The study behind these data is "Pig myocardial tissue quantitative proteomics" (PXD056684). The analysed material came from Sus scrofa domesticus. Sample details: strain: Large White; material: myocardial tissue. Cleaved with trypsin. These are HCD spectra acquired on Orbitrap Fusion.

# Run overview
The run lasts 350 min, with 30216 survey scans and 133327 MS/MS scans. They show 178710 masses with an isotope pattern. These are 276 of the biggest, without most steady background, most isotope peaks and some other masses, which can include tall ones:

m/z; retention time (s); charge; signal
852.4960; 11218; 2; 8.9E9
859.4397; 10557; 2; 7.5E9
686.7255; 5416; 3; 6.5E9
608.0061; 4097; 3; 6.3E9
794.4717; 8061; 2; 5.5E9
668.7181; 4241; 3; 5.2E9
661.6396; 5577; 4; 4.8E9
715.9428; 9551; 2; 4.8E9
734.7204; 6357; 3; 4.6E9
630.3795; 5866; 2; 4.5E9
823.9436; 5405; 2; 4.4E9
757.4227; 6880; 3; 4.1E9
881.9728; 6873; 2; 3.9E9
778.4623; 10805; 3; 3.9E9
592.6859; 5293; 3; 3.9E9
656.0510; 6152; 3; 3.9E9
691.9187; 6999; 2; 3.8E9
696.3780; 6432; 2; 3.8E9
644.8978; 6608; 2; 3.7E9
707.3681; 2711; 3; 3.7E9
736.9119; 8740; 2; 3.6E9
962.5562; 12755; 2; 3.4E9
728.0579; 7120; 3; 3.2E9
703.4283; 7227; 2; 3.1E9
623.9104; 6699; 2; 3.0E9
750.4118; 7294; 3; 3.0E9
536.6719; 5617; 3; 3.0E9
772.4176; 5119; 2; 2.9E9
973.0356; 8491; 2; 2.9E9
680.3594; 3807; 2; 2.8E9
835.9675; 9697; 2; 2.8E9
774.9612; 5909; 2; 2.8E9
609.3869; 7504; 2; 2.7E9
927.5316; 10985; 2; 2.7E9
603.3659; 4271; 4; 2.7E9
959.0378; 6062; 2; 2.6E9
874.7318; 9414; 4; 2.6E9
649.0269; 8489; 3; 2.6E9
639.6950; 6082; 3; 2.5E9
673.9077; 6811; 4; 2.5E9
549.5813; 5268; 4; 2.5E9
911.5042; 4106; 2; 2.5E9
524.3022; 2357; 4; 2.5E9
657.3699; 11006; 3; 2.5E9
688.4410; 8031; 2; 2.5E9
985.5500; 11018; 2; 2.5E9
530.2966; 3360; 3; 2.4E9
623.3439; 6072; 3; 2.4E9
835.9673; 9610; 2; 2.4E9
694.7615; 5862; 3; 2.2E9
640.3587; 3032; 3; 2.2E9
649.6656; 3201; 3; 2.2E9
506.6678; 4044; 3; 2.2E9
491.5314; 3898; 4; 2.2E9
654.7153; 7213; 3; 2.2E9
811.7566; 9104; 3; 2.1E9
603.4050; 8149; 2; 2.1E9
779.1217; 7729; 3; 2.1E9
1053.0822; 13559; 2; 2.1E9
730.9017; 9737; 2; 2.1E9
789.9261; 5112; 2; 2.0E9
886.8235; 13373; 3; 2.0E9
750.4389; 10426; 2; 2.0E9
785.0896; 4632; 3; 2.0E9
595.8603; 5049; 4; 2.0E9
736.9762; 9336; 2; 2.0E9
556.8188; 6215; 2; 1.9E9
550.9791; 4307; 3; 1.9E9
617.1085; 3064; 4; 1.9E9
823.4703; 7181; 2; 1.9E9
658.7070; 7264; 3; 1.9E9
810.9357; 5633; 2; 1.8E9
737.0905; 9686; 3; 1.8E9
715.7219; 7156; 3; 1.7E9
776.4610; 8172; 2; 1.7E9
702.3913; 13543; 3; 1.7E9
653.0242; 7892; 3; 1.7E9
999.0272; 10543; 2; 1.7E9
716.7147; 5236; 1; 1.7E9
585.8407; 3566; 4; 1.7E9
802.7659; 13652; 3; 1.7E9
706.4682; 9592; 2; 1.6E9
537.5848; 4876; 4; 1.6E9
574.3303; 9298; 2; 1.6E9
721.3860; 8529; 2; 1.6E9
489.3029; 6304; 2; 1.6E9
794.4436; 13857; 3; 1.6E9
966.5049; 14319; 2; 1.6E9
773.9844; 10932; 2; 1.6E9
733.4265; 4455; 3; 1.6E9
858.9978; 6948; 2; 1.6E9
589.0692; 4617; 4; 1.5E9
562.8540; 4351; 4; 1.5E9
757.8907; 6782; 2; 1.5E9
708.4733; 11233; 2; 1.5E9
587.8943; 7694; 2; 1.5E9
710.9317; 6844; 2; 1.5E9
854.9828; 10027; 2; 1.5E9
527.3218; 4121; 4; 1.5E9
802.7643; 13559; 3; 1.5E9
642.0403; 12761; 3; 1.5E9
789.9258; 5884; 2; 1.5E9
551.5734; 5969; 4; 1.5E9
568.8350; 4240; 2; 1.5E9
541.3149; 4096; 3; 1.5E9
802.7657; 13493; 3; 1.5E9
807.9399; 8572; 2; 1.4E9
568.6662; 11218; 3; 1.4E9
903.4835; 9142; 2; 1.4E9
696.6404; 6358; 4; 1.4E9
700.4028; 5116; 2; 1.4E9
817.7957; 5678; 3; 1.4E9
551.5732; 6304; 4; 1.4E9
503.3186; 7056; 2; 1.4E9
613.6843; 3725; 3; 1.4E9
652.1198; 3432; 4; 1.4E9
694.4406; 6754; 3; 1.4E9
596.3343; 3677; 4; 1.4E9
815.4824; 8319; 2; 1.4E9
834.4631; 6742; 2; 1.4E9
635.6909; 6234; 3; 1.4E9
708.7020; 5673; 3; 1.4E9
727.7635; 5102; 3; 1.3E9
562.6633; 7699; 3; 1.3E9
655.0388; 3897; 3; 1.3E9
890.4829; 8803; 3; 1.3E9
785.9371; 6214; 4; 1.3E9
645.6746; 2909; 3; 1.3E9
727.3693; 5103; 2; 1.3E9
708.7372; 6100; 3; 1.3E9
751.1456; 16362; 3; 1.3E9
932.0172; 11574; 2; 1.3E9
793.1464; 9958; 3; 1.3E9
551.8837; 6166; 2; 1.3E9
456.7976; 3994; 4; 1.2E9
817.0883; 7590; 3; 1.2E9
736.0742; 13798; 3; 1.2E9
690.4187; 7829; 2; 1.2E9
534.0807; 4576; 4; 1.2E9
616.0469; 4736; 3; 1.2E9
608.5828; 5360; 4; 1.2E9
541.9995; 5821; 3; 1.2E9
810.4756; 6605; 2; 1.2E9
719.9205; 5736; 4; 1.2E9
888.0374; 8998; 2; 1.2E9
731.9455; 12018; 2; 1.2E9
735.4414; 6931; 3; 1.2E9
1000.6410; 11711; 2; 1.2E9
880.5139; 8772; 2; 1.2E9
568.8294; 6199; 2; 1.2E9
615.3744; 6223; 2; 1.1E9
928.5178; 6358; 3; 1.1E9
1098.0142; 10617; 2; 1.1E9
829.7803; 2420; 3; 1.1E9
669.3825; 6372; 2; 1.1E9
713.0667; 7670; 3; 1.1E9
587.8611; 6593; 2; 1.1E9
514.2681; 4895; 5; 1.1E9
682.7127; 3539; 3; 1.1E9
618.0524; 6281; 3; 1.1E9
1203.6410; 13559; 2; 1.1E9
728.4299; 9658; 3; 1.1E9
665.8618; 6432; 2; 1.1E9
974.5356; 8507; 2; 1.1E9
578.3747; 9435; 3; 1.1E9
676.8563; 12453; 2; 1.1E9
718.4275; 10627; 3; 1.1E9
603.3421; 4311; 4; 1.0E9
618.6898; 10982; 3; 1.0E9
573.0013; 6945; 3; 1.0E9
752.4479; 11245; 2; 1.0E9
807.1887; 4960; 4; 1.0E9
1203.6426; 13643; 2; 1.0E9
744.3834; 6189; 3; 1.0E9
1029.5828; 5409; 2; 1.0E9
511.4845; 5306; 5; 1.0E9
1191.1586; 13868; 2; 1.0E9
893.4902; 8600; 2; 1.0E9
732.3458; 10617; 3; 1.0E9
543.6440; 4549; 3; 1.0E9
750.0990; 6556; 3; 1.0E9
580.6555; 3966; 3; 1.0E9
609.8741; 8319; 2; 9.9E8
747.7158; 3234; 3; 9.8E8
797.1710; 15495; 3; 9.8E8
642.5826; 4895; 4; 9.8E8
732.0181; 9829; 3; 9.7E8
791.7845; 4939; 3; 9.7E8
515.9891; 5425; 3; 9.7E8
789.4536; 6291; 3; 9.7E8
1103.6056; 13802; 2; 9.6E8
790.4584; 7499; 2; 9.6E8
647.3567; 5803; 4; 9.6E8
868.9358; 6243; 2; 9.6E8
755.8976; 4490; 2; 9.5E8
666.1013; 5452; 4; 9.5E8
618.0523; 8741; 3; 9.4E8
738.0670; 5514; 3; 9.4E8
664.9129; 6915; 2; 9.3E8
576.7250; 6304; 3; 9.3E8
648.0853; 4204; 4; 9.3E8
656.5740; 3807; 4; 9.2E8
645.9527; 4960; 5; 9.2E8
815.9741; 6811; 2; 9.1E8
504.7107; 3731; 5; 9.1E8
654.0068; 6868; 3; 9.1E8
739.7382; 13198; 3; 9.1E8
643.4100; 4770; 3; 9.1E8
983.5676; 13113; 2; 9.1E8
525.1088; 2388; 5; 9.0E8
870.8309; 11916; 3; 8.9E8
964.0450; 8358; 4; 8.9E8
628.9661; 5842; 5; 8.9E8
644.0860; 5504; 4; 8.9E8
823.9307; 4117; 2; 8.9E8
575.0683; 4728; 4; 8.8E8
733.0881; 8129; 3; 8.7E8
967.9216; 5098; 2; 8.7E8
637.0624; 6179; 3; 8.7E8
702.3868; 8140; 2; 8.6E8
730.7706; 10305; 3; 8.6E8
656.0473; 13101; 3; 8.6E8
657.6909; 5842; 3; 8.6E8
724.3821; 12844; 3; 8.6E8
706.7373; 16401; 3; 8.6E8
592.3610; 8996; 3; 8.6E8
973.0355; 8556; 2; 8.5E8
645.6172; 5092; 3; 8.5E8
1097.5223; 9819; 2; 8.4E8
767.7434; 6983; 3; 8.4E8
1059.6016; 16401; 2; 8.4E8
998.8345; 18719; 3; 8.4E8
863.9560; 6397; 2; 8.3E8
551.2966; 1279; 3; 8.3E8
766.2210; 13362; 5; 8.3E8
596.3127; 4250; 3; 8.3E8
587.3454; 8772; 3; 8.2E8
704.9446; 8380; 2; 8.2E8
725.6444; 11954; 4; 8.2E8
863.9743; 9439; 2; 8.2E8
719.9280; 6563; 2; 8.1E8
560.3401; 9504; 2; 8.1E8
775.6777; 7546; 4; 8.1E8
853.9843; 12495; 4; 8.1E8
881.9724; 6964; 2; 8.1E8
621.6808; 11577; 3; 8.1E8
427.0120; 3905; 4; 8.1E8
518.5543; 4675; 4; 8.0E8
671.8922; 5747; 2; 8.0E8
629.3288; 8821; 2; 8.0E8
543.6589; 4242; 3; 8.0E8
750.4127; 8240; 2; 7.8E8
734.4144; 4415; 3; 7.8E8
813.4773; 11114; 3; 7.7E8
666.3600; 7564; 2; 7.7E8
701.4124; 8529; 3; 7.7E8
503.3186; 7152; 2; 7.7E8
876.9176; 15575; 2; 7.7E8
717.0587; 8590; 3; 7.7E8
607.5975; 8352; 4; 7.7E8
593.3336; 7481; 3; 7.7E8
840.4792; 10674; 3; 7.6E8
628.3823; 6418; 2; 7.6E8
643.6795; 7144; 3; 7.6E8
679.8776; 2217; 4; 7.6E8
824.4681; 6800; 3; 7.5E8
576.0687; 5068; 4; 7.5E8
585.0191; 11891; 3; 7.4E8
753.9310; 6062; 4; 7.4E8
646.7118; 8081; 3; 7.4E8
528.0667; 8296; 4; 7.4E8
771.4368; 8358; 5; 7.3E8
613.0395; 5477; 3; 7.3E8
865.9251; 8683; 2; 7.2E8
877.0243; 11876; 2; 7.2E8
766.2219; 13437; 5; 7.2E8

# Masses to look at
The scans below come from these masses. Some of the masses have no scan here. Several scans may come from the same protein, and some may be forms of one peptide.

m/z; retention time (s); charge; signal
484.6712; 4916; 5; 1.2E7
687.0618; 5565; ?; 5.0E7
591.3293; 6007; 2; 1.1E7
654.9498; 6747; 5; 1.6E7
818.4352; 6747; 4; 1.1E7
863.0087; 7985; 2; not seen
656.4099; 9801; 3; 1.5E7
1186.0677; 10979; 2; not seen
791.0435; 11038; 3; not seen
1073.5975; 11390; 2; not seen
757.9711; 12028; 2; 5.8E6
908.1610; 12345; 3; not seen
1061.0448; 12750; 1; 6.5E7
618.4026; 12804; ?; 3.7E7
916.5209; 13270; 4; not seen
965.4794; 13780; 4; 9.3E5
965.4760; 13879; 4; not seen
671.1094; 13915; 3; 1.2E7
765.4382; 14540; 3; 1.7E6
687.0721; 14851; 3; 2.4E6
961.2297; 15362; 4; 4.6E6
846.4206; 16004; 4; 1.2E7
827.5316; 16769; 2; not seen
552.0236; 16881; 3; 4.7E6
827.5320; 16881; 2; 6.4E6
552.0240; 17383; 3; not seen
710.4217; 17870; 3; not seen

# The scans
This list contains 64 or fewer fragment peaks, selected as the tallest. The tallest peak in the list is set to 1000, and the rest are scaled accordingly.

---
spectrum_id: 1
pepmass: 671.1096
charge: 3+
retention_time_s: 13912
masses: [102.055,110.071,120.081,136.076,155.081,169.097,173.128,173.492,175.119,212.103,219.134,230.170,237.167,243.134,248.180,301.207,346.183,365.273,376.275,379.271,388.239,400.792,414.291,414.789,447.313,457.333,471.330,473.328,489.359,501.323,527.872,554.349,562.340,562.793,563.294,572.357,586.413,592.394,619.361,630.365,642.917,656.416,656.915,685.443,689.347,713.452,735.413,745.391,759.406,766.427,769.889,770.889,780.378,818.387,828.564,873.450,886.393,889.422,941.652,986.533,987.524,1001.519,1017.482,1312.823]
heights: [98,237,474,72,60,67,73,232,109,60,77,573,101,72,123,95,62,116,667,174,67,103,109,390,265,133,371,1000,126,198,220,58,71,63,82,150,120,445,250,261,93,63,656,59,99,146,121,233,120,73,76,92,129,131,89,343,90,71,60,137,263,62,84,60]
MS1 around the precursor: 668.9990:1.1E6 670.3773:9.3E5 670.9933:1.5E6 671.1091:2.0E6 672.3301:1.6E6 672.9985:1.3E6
Candidate peptides:
* [+229.1629]-K[+229.1629]GLALLEELLPK[+229.1629], very strong, 99%
Protein: Mitochondrial fission 1 protein (A0A8D1P3K3)
Annotation: 102.055 imm(E), 230.170 whole tag, 237.167 y2^2+, 376.275 y1, 379.271 b3^2+, 414.789 b4^2+, 471.330 b5^2+, 473.328 y2, 527.872 b6^2+, 586.413 y3, 592.394 b7^2+, 656.915 b8^2+, 713.452 b9^2+, 828.564 b4, 941.652 b5, 1312.823 b8

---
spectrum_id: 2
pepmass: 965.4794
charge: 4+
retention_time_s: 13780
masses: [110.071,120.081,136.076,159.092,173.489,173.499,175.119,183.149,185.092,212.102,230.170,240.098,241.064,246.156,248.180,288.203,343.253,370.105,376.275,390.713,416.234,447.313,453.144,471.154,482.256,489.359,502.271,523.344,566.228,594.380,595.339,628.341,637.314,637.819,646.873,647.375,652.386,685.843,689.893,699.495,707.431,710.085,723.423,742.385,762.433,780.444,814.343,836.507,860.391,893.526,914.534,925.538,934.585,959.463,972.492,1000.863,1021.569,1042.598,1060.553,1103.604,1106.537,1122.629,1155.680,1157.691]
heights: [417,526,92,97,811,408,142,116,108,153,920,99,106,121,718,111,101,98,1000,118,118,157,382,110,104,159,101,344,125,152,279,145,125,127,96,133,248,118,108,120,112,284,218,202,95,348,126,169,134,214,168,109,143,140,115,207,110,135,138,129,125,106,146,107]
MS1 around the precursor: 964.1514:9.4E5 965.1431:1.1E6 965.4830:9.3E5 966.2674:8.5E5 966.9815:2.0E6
Candidate peptides:
* [+229.1629]-DHLPPPEEEPLVLMC[+57.0215]GPPPM[+15.9949]IQYAC[+57.0215]LPNLER via the M+1 peak, weak, 45%
* [+229.1629]-DHLPPPEEEPLVLM[+15.9949]C[+57.0215]GPPPMIQYAC[+57.0215]LPNLER via the M+1 peak, very weak, 25%
* [+229.1629]-DHLPPPEEEPLVLMC[+57.0215]GP[+15.9949]PPMIQYAC[+57.0215]LPNLER via the M+1 peak, very weak, 5%
* [+229.1629]-DHLPPPEEEPLVLMC[+57.0215]GPP[+15.9949]PMIQYAC[+57.0215]LPNLER via the M+1 peak, very weak, 5%
Same sequence; the site is what is uncertain.
Protein: NADH-cytochrome b5 reductase 3 (CYB5R3, P83686)
Annotation, taking the likeliest candidate: 110.071 imm(H), 136.076 imm(Y), 175.119 y1, 230.170 whole tag, 482.256 b2, 595.339 b3, 628.341 y5, 637.314 b9^2+, 637.819 b9^2+ isotope, 685.843 b10^2+, 742.385 b11^2+, 972.492 y8

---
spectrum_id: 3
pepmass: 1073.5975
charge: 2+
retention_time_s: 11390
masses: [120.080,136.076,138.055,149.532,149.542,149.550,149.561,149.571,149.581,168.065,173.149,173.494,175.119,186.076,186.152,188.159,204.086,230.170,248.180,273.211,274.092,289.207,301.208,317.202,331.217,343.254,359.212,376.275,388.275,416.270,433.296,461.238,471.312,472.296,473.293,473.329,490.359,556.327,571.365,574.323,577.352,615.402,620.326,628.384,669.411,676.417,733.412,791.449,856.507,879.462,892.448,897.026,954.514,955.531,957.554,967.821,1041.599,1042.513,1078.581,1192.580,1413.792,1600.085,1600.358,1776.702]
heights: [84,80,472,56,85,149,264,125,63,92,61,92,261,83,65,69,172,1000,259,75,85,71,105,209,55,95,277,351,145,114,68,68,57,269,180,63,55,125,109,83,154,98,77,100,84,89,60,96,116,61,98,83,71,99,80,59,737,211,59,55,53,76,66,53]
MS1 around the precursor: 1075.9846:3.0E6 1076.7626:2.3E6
Candidate peptides:
* [+229.1629]-SVGM[+15.9949]IAGGTGITPMLQVIR, strong, 90%
Protein: NADH-cytochrome b5 reductase 3 (CYB5R3, P83686)
Annotation: 175.119 y1, 230.170 whole tag, 289.207 a1, 317.202 b1, 388.275 a2, 416.270 b2, 473.293 b3, 556.327 b4-64, 620.326 b4, 669.411 b5-64, 733.412 b5, 856.507 y7, 957.554 y8, 1041.599 precursor-64^2+, 1413.792 y14
Probable co-eluting peptide: [+229.1629]-ELVGYYIESSVVGSGK[+229.1629] (2+, m/z 1073.10): 376.275 y1, 433.296 y2, 472.296 b2, 571.365 b3, 577.352 y4, 628.384 b4, 676.417 y5, 791.449 b5, 954.514 b6

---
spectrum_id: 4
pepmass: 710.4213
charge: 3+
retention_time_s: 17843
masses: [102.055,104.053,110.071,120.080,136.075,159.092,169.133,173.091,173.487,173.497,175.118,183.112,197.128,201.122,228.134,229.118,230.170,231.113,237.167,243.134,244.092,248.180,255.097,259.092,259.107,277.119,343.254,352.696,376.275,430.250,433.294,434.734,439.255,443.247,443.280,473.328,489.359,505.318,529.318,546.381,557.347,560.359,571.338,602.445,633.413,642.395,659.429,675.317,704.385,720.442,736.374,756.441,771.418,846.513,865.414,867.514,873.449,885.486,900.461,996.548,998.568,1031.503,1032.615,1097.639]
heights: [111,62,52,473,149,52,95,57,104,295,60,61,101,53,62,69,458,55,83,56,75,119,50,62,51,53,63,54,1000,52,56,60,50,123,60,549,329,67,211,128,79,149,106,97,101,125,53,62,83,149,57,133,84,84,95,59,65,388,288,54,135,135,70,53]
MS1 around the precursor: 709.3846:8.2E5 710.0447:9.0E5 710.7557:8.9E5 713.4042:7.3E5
Candidate peptides:
* [+229.1629]-EAVLNELVSVEDLLK[+229.1629], very strong, 99%
Protein: Mitochondrial fission 1 protein (A0A8D1P3K3)
Annotation: 102.055 imm(E), 230.170 whole tag, 376.275 y1, 430.250 b2, 489.359 y2, 529.318 b3, 602.445 y3, 642.395 b4, 756.441 b5, 846.513 y5, 885.486 b6, 998.568 b7, 1032.615 y7, 1097.639 b8

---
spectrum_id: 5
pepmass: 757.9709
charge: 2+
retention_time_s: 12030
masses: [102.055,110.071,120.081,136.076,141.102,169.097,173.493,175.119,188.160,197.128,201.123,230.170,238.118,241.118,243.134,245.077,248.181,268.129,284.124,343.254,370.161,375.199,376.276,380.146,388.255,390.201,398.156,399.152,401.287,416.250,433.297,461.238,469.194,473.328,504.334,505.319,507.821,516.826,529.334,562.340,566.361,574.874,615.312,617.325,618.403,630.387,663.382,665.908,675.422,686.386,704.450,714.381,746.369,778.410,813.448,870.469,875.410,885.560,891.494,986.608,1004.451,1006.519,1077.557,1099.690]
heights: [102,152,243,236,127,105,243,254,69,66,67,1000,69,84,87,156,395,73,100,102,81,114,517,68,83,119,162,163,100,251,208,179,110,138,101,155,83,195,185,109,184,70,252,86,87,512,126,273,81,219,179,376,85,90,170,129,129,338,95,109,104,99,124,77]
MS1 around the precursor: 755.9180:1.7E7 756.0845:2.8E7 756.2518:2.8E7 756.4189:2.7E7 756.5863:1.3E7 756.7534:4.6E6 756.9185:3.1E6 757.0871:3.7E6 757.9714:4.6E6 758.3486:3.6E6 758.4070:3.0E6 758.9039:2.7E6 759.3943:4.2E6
Candidate peptides:
* [+229.1629]-WLTPLLEGK[+229.1629], very strong, 99%
Protein: Acyl-CoA dehydrogenase family member 10 (ACAD10, A0A4X1U026)
Annotation: 102.055 imm(E), 230.170 whole tag, 376.276 y1, 388.255 a1, 416.250 b1, 433.297 y2, 529.334 b2, 562.340 y3, 630.387 b3, 675.422 y4, 885.560 y6, 986.608 y7, 1099.690 y8
Probable co-eluting peptide: [+229.1629]-C[+57.0215]APGVVGPTEADIDFDIIR (3+, m/z 758.72): 175.119 y1, 401.287 y3, 461.238 b2, 615.312 b4, 663.382 y5, 714.381 b5, 778.410 y6, 813.448 b6, 870.469 b7, 891.494 y7, 1006.519 y8, 1077.557 y9

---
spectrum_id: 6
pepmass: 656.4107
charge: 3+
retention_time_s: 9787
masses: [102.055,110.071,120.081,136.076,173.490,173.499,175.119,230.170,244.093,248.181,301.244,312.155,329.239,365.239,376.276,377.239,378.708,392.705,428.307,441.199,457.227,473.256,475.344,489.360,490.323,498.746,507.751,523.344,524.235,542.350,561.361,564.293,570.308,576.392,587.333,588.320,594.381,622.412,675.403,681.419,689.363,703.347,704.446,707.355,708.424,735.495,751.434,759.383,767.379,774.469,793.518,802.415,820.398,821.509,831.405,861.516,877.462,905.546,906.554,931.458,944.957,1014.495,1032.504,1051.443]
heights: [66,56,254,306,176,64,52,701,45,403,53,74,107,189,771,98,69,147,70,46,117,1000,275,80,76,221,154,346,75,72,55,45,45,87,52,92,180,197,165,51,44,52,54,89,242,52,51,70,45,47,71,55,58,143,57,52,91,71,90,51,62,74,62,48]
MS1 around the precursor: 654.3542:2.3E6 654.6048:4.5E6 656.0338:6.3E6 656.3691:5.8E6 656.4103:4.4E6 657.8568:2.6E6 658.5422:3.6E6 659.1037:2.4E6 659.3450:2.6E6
Candidate peptides: none found

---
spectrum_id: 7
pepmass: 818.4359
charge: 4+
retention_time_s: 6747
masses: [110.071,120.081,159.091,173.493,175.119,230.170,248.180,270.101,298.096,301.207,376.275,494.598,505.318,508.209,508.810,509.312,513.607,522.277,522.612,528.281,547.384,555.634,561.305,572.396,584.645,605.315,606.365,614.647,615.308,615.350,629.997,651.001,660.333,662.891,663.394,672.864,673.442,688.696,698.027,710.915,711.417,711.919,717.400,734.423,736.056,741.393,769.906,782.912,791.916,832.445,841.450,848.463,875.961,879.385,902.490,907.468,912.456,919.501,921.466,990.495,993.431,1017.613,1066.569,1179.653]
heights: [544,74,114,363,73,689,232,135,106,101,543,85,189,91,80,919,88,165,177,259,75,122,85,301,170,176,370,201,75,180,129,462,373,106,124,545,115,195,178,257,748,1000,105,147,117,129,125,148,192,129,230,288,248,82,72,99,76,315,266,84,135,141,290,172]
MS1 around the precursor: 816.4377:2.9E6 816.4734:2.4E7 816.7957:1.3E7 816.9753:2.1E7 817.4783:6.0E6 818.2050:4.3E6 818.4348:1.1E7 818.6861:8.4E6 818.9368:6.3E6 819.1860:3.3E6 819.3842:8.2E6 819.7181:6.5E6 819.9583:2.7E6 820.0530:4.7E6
Candidate peptides:
* [+229.1629]-AIMK[+229.1629]DPDDHTVC[+57.0215]HLLFANQTEK[+229.1629], very strong, 99%
Protein: NADH-cytochrome b5 reductase 3 (CYB5R3, P83686)
Annotation: 110.071 imm(H), 120.081 imm(F), 230.170 whole tag, 270.101 internal C[+57.0215]H-28, 298.096 internal C[+57.0215]H, 301.207 b1, 376.275 y1, 494.598 b9^3+, 505.318 y2, 509.312 b5^2+, 528.281 b10^3+, 561.305 b11^3+, 606.365 y3, 614.647 b12^3+, 615.350 b7^2+, 660.333 b13^3+, 672.864 b8^2+, 698.027 b14^3+, 717.400 y4-17, 734.423 y4, 741.393 b9^2+, 782.912 b10-18^2+, 791.916 b10^2+, 832.445 b11-18^2+, 841.450 b11^2+, 848.463 y5, 912.456 b12-18^2+, 919.501 y6, 921.466 b12^2+, 1017.613 b5, 1066.569 y7, 1179.653 y8

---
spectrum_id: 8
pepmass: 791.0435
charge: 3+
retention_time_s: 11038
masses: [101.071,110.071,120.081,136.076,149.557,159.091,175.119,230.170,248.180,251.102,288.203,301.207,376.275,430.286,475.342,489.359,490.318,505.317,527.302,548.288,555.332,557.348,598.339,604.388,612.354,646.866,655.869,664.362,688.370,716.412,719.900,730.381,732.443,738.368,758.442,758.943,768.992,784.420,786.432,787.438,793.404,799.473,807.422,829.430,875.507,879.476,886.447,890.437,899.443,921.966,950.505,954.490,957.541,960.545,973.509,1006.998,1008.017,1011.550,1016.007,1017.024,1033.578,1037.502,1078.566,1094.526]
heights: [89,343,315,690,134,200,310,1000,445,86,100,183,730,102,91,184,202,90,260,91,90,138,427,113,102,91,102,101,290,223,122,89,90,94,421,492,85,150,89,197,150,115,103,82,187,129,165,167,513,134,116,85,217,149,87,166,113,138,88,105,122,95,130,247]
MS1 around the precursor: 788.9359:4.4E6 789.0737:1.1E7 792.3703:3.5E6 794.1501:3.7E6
Candidate peptides:
* [+229.1629]-APEAWDYSQGFVNEEMIR, very strong, 99%
Protein: NADH-cytochrome b5 reductase 3 (CYB5R3, P83686)
Annotation: 101.071 imm(Q), 120.081 imm(F), 136.076 imm(Y), 159.091 imm(W), 175.119 y1, 230.170 whole tag, 288.203 y2, 301.207 b1, 527.302 b3, 548.288 y4, 598.339 b4, 784.420 b5, 890.437 y7, 899.443 b6, 1037.502 y8, 1094.526 y9

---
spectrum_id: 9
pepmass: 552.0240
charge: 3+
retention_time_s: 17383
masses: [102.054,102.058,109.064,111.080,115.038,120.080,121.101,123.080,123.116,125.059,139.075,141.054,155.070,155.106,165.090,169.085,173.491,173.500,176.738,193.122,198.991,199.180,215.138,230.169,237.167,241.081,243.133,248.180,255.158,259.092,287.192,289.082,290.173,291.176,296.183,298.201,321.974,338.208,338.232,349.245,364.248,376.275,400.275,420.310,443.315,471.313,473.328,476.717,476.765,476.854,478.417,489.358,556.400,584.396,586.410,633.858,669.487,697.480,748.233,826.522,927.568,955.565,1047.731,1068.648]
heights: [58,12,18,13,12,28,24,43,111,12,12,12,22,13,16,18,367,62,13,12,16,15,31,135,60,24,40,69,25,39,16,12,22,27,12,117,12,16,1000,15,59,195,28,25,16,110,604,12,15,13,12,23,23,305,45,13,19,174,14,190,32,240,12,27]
Compared with scan 1, the neutral mass is about 357.26 Da lighter. Shared peaks include that scan's y1, y2, y2^2+ and y3. Moved by the same mass: that scan's b4 to 471.313 (b3 here), b5 to 584.396 (b4 here), b8 to 955.565 (b7 here).
Candidate peptides:
* [+229.1629]-GLALLEELLPK[+229.1629], very strong, 99%
Protein: Mitochondrial fission 1 protein (A0A8D1P3K3)
Annotation: 102.054 imm(E), 215.138 internal LE-28, 230.169 whole tag, 237.167 y2^2+, 241.081 internal EE-18, 243.133 internal LE, 259.092 internal EE, 287.192 b1, 376.275 y1, 400.275 b2, 443.315 a3, 471.313 b3, 473.328 y2, 556.400 a4, 584.396 b4, 586.410 y3, 669.487 a5, 697.480 b5, 826.522 b6, 927.568 a7, 955.565 b7, 1068.648 b8

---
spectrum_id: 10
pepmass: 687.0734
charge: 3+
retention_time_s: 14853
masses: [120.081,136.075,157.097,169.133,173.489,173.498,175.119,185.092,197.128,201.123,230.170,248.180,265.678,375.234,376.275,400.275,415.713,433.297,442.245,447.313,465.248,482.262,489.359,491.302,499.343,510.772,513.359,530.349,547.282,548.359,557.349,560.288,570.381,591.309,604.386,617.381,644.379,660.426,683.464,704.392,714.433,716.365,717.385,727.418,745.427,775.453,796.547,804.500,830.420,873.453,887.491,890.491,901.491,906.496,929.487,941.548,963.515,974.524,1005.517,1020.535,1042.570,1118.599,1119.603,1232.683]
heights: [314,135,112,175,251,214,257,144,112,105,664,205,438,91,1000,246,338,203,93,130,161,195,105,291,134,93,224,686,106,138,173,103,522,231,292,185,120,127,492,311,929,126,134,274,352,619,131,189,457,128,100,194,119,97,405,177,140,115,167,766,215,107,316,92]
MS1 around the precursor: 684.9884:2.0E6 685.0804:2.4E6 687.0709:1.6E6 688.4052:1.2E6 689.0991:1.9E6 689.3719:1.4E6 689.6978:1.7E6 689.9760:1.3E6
Candidate peptides:
* [+229.1629]-AVIFDMGGVLIPSPGK[+229.1629], very strong, 99%
Protein: Acyl-CoA dehydrogenase family member 10 (ACAD10, A0A4X1U026)
Annotation: 120.081 imm(F), 230.170 whole tag, 265.678 y3^2+, 376.275 y1, 400.275 b2, 433.297 y2, 513.359 b3, 530.349 y3, 617.381 y4, 660.426 b4, 714.433 y5, 775.453 b5, 906.496 b6, 963.515 b7, 1020.535 b8, 1119.603 b9, 1232.683 b10
Probable co-eluting peptide: [+229.1629]-VLDSTPVLDSVLSESLR (3+, m/z 687.05): 175.119 y1, 375.234 y3, 557.349 b3, 591.309 y5, 644.379 b4, 704.392 y6, 745.427 b5, 890.491 y8, 941.548 b7, 1005.517 y9, 1118.599 y10

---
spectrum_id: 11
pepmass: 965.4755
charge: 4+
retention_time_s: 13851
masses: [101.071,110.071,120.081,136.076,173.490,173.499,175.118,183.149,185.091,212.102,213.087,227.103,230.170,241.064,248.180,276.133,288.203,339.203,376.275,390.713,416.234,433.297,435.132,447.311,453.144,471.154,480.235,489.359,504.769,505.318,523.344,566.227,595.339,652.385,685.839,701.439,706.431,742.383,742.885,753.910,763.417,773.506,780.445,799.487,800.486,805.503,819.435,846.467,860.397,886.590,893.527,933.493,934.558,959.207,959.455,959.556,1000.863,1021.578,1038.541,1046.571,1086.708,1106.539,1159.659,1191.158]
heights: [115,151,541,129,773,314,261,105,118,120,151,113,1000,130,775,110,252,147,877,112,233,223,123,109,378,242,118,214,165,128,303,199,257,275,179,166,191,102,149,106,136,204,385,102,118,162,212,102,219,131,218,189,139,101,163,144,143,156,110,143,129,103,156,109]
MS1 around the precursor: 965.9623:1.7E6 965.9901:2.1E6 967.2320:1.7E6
Candidate peptides: unknown

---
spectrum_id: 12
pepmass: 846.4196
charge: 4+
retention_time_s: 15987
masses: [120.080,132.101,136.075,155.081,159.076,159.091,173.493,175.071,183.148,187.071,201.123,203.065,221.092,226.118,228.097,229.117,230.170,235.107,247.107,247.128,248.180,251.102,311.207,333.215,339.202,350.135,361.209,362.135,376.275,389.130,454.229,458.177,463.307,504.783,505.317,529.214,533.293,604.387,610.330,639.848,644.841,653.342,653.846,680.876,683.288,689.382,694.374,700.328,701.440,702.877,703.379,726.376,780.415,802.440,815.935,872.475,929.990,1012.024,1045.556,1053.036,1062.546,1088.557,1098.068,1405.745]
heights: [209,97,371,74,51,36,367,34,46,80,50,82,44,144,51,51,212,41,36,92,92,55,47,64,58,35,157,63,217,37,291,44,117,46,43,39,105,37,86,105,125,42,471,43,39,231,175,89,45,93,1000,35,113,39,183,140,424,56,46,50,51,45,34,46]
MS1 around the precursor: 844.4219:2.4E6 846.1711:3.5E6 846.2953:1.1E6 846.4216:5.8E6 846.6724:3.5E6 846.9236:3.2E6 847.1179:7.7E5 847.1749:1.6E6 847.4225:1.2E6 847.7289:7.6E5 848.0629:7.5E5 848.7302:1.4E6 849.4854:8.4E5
Candidate peptides: unidentified

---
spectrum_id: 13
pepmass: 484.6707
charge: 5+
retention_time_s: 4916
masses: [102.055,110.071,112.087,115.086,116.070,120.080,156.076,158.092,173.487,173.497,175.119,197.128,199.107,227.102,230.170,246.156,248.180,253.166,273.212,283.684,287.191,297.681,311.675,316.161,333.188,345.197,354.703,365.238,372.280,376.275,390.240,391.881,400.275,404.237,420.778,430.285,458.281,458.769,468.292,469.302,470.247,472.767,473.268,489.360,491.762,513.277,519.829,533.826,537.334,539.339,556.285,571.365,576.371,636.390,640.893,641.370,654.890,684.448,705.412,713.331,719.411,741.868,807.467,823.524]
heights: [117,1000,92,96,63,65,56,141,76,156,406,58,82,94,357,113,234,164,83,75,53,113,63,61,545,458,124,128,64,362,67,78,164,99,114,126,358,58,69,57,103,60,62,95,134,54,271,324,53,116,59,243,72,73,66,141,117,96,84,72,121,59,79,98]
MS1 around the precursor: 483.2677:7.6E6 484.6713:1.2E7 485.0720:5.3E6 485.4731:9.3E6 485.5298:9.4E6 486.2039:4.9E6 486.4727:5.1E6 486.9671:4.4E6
Candidate peptides:
* [+229.1629]-DILLRPELEELRNEHSAR, very strong, 99%
Protein: NADH-cytochrome b5 reductase 3 (CYB5R3, P83686)
Annotation: 102.055 imm(E), 110.071 imm(H), 112.087 imm(R-17), 158.092 y1-17, 175.119 y1, 199.107 internal PE-28, 227.102 internal PE, 230.170 whole tag, 246.156 y2, 316.161 y3-17, 333.188 y3, 345.197 b1, 420.778 b5^2+, 430.285 a2, 458.281 b2, 469.302 b6^2+, 470.247 y4, 491.762 y8^2+, 513.277 internal ELRN, 533.826 b7^2+, 556.285 y9^2+, 571.365 b3, 654.890 b9^2+, 684.448 b4, 713.331 y6, 719.411 b10^2+, 741.868 y12^2+, 823.524 b5-17

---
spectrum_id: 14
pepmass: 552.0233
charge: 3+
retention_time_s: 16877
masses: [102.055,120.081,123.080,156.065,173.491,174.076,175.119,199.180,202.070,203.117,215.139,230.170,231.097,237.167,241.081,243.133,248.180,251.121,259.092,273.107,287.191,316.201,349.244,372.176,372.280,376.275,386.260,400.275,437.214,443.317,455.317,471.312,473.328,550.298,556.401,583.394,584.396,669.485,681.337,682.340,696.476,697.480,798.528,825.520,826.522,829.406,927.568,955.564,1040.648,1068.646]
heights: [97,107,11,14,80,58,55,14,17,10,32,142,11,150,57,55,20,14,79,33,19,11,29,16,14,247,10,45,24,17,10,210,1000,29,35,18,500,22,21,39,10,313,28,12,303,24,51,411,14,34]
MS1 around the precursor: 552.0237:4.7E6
Same precursor as scan 9, but 8 min earlier. Recurring here: scan 9's b4, b5, b6, b7, b8, y1, y2 and y2^2+.
Candidate peptides:
* [+229.1629]-GLALLEELLPK[+229.1629], very strong, 99%
Protein: Mitochondrial fission 1 protein (A0A8D1P3K3)
Annotation: 102.055 imm(E), 215.139 internal LE-28, 230.170 whole tag, 231.097 internal EE-28, 237.167 y2^2+, 241.081 internal EE-18, 243.133 internal LE, 259.092 internal EE, 287.191 b1, 372.176 internal LEE, 372.280 a2, 376.275 y1, 400.275 b2, 443.317 a3, 455.317 y2-18, 471.312 b3, 473.328 y2, 556.401 a4, 584.396 b4, 669.485 a5, 697.480 b5, 798.528 a6, 826.522 b6, 927.568 a7, 955.564 b7, 1040.648 a8, 1068.646 b8

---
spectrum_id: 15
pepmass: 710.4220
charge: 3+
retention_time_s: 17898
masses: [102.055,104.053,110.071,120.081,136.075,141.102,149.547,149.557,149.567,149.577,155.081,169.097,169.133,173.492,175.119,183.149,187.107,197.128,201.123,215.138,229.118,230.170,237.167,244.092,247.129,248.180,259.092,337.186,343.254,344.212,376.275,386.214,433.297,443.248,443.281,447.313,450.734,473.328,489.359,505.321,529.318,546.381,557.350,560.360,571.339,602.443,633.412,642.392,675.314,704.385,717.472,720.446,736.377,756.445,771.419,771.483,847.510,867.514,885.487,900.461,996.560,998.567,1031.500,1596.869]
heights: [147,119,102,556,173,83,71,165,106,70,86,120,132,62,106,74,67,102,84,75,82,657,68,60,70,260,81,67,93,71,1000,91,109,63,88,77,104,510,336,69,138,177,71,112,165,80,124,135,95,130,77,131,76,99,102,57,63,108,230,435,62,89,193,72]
The same precursor as scan 4. Recurring here: that scan's b3, b5, b6, b7, y1, y2 and y3.
Candidate peptides:
* [+229.1629]-EAVLNELVSVEDLLK[+229.1629], very strong, 99%
Protein: Mitochondrial fission 1 protein (A0A8D1P3K3)
Annotation: 102.055 imm(E), 230.170 whole tag, 376.275 y1, 489.359 y2, 529.318 b3, 602.443 y3, 717.472 y4, 756.445 b5, 885.487 b6, 998.567 b7
Probable co-eluting peptide: [+229.1629]-NVQAEEMVEFSSGLK[+229.1629] (3+, m/z 709.38): 443.281 b2, 546.381 y3, 571.339 b3, 633.412 y4, 720.446 y5, 771.419 b5, 867.514 y6, 900.461 b6, 996.560 y7, 1031.500 b7

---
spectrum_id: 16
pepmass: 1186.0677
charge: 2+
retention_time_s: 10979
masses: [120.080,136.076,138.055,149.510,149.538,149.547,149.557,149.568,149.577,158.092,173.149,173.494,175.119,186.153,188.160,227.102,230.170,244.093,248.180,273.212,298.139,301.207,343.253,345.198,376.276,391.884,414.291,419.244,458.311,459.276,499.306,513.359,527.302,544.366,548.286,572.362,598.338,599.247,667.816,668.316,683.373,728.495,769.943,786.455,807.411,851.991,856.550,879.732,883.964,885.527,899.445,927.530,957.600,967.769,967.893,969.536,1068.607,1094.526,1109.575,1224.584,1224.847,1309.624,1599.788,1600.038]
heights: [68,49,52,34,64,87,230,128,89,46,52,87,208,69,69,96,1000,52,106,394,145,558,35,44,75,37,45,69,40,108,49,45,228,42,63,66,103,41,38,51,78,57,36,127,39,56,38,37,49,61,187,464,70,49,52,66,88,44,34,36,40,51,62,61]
Same neutral mass as scan 8, in a different charge state. The peaks in common include scan 8's b1, b3, b4, b6, y1, y4 and y9.
Candidate peptides:
* [+229.1629]-APEAWDYSQGFVNEEMIR, very strong, 99%
Protein: NADH-cytochrome b5 reductase 3 (CYB5R3, P83686)
Annotation: 120.080 imm(F), 136.076 imm(Y), 158.092 y1-17, 175.119 y1, 230.170 whole tag, 273.212 a1, 298.139 internal PEA, 301.207 b1, 419.244 y3, 499.306 a3, 527.302 b3, 548.286 y4, 598.338 b4, 599.247 internal PEAWD, 899.445 b6, 1094.526 y9, 1309.624 y11

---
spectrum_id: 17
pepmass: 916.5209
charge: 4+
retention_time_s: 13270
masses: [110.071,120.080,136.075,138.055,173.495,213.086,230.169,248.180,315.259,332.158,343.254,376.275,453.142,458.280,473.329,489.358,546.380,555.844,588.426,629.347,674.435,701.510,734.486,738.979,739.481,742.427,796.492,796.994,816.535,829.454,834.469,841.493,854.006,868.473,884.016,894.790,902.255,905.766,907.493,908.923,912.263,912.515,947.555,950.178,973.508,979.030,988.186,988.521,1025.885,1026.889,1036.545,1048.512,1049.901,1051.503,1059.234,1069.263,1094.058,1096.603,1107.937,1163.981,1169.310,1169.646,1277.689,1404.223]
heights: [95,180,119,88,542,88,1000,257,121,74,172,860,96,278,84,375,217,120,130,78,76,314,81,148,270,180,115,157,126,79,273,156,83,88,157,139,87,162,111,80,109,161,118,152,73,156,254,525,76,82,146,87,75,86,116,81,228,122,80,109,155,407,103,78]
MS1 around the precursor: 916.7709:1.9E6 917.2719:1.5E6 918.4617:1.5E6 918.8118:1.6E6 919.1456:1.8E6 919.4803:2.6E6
Candidate peptides:
* [+229.1629]-IDGNLVIRPYTPVSSDDDK[+229.1629]GFVDLVIK[+229.1629], very strong, 99%
Protein: NADH-cytochrome b5 reductase 3 (CYB5R3, P83686)
Annotation: 120.080 imm(F), 136.075 imm(Y), 230.169 whole tag, 315.259 a1, 343.254 b1, 376.275 y1, 458.280 b2, 489.358 y2, 555.844 b8^2+, 588.426 y3, 629.347 b4, 701.510 y4, 738.979 y9^2+, 742.427 b5, 796.492 y10^2+, 796.994 y10^2+ isotope, 816.535 y5, 841.493 b6, 854.006 y11^2+, 912.263 precursor-17^4+, 912.515 b15-18^2+, 979.030 b16^2+, 988.186 b23^3+, 988.521 b23^3+ isotope, 1025.885 b24^3+, 1036.545 b17^2+, 1069.263 y25^3+, 1094.058 b18^2+, 1096.603 y16^2+

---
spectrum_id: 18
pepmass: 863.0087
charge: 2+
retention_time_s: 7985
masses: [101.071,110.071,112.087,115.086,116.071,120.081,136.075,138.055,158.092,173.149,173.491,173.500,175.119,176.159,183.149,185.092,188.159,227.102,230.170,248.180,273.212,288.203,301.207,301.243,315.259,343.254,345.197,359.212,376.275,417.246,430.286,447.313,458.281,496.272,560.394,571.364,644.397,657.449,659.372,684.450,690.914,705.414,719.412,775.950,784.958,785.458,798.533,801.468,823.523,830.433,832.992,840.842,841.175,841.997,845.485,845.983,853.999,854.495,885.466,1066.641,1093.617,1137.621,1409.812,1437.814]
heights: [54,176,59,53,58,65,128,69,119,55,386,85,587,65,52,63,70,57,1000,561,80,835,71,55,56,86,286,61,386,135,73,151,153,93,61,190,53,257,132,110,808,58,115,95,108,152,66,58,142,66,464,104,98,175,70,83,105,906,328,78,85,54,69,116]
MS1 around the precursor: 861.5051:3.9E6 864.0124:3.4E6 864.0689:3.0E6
Relative to scan 13, the neutral mass is about 694.31 Da lighter. Shared peaks include that scan's b1, b2, b3, b4, b10^2+ and y1.
Candidate peptides:
* [+229.1629]-DILLRPELEELR, very strong, 99%
Protein: NADH-cytochrome b5 reductase 3 (CYB5R3, P83686)
Annotation: 112.087 imm(R-17), 158.092 y1-17, 175.119 y1, 227.102 internal PE, 230.170 whole tag, 288.203 y2, 345.197 b1, 417.246 y3, 430.286 a2, 458.281 b2, 571.364 b3, 659.372 y5, 684.450 b4, 690.914 y11^2+, 719.412 b10^2+, 775.950 b11^2+, 823.523 b5-17, 853.999 precursor-18^2+, 854.495 precursor-17^2+, 885.466 y7, 1066.641 b7, 1137.621 y9-17, 1409.812 a10, 1437.814 b10

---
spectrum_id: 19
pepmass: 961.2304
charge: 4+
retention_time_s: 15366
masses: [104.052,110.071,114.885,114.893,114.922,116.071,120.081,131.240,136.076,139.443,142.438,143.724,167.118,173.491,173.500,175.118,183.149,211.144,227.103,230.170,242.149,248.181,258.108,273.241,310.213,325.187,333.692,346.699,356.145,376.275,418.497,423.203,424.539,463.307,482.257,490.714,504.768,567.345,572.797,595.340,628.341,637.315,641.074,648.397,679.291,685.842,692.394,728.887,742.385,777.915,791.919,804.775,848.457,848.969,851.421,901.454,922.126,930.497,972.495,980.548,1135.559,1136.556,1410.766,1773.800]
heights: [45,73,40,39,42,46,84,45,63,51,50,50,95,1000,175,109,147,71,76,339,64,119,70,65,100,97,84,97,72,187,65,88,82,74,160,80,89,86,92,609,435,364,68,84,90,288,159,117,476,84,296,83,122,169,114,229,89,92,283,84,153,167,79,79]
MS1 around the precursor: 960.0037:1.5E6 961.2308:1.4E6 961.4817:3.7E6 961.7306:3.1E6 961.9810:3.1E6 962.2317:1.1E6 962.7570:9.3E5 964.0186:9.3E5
Candidate peptides:
* [+229.1629]-DHLPPPEEEPLVLMC[+57.0215]GPPPMIQYAC[+57.0215]LPNLER, very strong, 99%
Protein: NADH-cytochrome b5 reductase 3 (CYB5R3, P83686)
Annotation: 104.052 imm(M), 110.071 imm(H), 136.076 imm(Y), 175.118 y1, 183.149 internal LP-28, 211.144 internal LP, 227.103 internal PE, 230.170 whole tag, 242.149 internal IQ, 310.213 internal PLV, 325.187 internal LPN, 346.699 b4^2+, 356.145 internal PEE, 423.203 internal PPPM, 482.257 b2, 567.345 a3, 572.797 b8^2+, 595.340 b3, 628.341 y5, 637.315 b9^2+, 679.291 internal PPPEEE, 685.842 b10^2+, 692.394 b4, 742.385 b11^2+, 791.919 b12^2+, 848.457 b13^2+, 851.421 y14^2+, 901.454 y7, 972.495 y8, 1135.559 y9, 1136.556 y9 isotope

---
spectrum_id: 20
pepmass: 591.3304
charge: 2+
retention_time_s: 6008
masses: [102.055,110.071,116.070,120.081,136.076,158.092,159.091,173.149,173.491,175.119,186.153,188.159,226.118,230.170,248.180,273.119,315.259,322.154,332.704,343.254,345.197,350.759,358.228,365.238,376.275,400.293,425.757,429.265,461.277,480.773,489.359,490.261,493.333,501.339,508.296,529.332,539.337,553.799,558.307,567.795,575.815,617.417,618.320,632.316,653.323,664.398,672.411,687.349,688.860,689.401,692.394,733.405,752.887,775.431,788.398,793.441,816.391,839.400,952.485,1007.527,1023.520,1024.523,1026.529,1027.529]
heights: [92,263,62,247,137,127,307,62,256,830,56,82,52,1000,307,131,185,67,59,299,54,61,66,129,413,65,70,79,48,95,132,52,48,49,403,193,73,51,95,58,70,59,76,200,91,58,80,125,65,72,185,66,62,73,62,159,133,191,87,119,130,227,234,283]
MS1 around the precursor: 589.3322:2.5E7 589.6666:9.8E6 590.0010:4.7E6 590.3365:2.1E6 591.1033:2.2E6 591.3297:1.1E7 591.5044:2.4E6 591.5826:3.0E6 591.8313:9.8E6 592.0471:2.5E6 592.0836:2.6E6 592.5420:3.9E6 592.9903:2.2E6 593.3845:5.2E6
Candidate peptides:
* [+229.1629]-LWYTVDR, very strong, 99%
Protein: NADH-cytochrome b5 reductase 3 (CYB5R3, P83686)
Annotation: 136.076 imm(Y), 158.092 y1-17, 159.091 imm(W), 175.119 y1, 230.170 whole tag, 273.119 y2-17, 315.259 a1, 343.254 b1, 490.261 y4, 501.339 a2, 529.332 b2, 653.323 y5, 664.398 a3, 692.394 b3, 775.431 b4-18, 793.441 b4, 839.400 y6, 1007.527 b6

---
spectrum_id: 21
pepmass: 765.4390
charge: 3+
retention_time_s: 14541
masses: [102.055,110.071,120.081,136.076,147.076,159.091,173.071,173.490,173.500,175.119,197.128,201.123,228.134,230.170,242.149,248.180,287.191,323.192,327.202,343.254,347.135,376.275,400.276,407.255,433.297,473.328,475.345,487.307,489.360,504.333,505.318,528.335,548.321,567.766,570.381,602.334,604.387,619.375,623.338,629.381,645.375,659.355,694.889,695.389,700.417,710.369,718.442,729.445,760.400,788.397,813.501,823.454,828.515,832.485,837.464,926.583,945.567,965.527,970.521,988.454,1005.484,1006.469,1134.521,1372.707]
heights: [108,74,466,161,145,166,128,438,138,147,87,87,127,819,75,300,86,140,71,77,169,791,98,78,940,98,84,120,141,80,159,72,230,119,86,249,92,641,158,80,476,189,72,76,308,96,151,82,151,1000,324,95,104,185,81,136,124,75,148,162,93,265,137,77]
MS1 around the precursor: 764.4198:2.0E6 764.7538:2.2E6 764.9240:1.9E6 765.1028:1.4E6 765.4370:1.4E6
Candidate peptides:
* [+229.1629]-GLQTALLSNNFFLPN[+0.9840]GK[+229.1629] via the M+1 peak, strong, 90%
Protein: Acyl-CoA dehydrogenase family member 10 (ACAD10, A0A4X1U026)
Annotation: 120.081 imm(F), 230.170 whole tag, 287.191 b1, 323.192 y4^2+, 376.275 y1, 400.276 b2, 433.297 y2, 528.335 b3, 548.321 y3, 629.381 b4, 645.375 y4, 700.417 b5, 813.501 b6, 926.583 b7

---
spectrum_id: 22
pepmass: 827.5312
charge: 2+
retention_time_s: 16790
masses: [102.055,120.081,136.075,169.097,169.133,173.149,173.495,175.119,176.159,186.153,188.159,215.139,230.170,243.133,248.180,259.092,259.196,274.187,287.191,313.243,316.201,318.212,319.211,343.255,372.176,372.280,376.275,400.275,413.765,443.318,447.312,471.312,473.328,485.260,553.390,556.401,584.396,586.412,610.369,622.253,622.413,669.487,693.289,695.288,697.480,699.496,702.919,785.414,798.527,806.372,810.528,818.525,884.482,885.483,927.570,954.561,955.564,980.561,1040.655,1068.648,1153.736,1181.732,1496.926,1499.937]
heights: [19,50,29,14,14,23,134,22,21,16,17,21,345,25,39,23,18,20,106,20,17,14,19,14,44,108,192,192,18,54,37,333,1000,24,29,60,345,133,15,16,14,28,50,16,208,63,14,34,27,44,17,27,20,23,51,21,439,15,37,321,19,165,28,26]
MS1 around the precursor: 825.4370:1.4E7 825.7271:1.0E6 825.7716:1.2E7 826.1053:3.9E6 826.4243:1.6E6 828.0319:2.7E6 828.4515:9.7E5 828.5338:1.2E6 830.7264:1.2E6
The same neutral mass as scan 14, at another charge. The peaks in common include that scan's b2, b3, b4, b5, b7, b8, y1 and y2.
Candidate peptides:
* [+229.1629]-GLALLEELLPK[+229.1629], very strong, 99%
Protein: Mitochondrial fission 1 protein (A0A8D1P3K3)
Annotation: 102.055 imm(E), 215.139 internal LE-28, 230.170 whole tag, 243.133 internal LE, 259.092 internal EE, 259.196 a1, 287.191 b1, 372.176 internal LEE, 372.280 a2, 376.275 y1, 400.275 b2, 443.318 a3, 471.312 b3, 473.328 y2, 485.260 internal LLEE, 556.401 a4, 584.396 b4, 586.412 y3, 669.487 a5, 697.480 b5, 699.496 y4, 810.528 y5-18, 818.525 precursor-18^2+, 927.570 a7, 955.564 b7, 1040.655 a8, 1068.648 b8, 1153.736 a9, 1181.732 b9

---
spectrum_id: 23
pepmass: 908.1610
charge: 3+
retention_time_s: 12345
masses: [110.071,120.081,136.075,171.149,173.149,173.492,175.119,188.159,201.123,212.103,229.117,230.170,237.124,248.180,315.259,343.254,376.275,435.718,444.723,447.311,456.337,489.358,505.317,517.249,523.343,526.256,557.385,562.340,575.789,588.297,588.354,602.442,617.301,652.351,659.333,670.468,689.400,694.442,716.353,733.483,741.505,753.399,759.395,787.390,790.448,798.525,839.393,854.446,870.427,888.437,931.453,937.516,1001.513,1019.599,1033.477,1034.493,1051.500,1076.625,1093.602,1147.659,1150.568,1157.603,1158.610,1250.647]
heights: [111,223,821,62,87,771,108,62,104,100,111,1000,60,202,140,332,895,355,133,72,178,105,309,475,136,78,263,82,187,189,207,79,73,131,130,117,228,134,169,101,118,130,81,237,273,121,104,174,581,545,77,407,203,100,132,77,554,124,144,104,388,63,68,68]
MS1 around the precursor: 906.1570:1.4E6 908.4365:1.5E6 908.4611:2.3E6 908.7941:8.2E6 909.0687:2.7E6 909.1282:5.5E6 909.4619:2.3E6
Candidate peptides:
* [+229.1629]-EEQ[+0.9840]RDYVFYLAVGNYRLK[+229.1629], weak, 50%
Protein: Mitochondrial fission 1 protein (A0A8D1P3K3), if the peptide is right
Annotation: 120.081 imm(F), 136.075 imm(Y), 376.275 y1, 435.718 b5-18^2+, 444.723 b5^2+, 489.358 y2, 517.249 b6-18^2+, 526.256 b6^2+, 575.789 b7^2+, 617.301 b3, 787.390 b10^2+, 870.427 b5-18, 888.437 b5, 1033.477 b6-18, 1034.493 b6-17, 1051.500 b6, 1150.568 b7

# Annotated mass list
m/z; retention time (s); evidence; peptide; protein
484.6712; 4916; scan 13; [+229.1629]-DILLRPELEELRNEHSAR; CYB5R3
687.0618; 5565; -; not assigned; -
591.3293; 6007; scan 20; [+229.1629]-LWYTVDR; CYB5R3
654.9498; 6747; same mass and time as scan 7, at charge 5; [+229.1629]-AIMK[+229.1629]DPDDHTVC[+57.0215]HLLFANQTEK[+229.1629]; CYB5R3
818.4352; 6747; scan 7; [+229.1629]-AIMK[+229.1629]DPDDHTVC[+57.0215]HLLFANQTEK[+229.1629]; CYB5R3
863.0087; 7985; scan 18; [+229.1629]-DILLRPELEELR; CYB5R3
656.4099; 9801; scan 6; not assigned; -
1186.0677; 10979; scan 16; [+229.1629]-APEAWDYSQGFVNEEMIR; CYB5R3
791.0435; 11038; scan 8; [+229.1629]-APEAWDYSQGFVNEEMIR; CYB5R3
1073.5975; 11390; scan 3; [+229.1629]-SVGM[+15.9949]IAGGTGITPMLQVIR; CYB5R3
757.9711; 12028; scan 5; [+229.1629]-WLTPLLEGK[+229.1629]; ACAD10
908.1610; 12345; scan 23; [+229.1629]-EEQ[+0.9840]RDYVFYLAVGNYRLK[+229.1629] (uncertain); Mitochondrial fission 1 protein (A0A8D1P3K3), if the peptide is right
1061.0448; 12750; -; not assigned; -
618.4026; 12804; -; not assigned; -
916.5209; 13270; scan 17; [+229.1629]-IDGNLVIRPYTPVSSDDDK[+229.1629]GFVDLVIK[+229.1629]; CYB5R3
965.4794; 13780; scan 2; [+229.1629]-DHLPPPEEEPLVLMC[+57.0215]GPPPM[+15.9949]IQYAC[+57.0215]LPNLER via the M+1 peak (site uncertain); CYB5R3
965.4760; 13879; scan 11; not assigned; -
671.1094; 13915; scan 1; [+229.1629]-K[+229.1629]GLALLEELLPK[+229.1629]; Mitochondrial fission 1 protein (A0A8D1P3K3)
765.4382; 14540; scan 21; [+229.1629]-GLQTALLSNNFFLPN[+0.9840]GK[+229.1629] via the M+1 peak; ACAD10
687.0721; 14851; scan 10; [+229.1629]-AVIFDMGGVLIPSPGK[+229.1629]; ACAD10
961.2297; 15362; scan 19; [+229.1629]-DHLPPPEEEPLVLMC[+57.0215]GPPPMIQYAC[+57.0215]LPNLER; CYB5R3
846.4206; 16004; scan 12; not assigned; -
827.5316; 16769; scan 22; [+229.1629]-GLALLEELLPK[+229.1629]; Mitochondrial fission 1 protein (A0A8D1P3K3)
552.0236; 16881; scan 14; [+229.1629]-GLALLEELLPK[+229.1629]; Mitochondrial fission 1 protein (A0A8D1P3K3)
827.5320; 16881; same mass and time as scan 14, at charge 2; [+229.1629]-GLALLEELLPK[+229.1629]; Mitochondrial fission 1 protein (A0A8D1P3K3)
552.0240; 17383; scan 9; [+229.1629]-GLALLEELLPK[+229.1629]; Mitochondrial fission 1 protein (A0A8D1P3K3)
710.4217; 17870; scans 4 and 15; [+229.1629]-EAVLNELVSVEDLLK[+229.1629]; Mitochondrial fission 1 protein (A0A8D1P3K3)

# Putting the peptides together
- Scans 1, 4, 9, 14, 15 and 22: 3 peptides of Mitochondrial fission 1 protein (A0A8D1P3K3). These scans cover residues 2-16 and 53-64 of its 166 residues. Scan 23 may belong here too.
- Scans 2, 3, 7, 8, 13, 16, 17, 18, 19 and 20: 8 peptides of NADH-cytochrome b5 reductase 3 (CYB5R3, P83686). These scans cover residues 56-82, 145-203 and 206-261 of its 272 residues.
- Scans 5, 10 and 21: 3 peptides of Acyl-CoA dehydrogenase family member 10 (ACAD10, A0A4X1U026). These scans cover residues 44-59, 149-165 and 779-787 of its 1059 residues.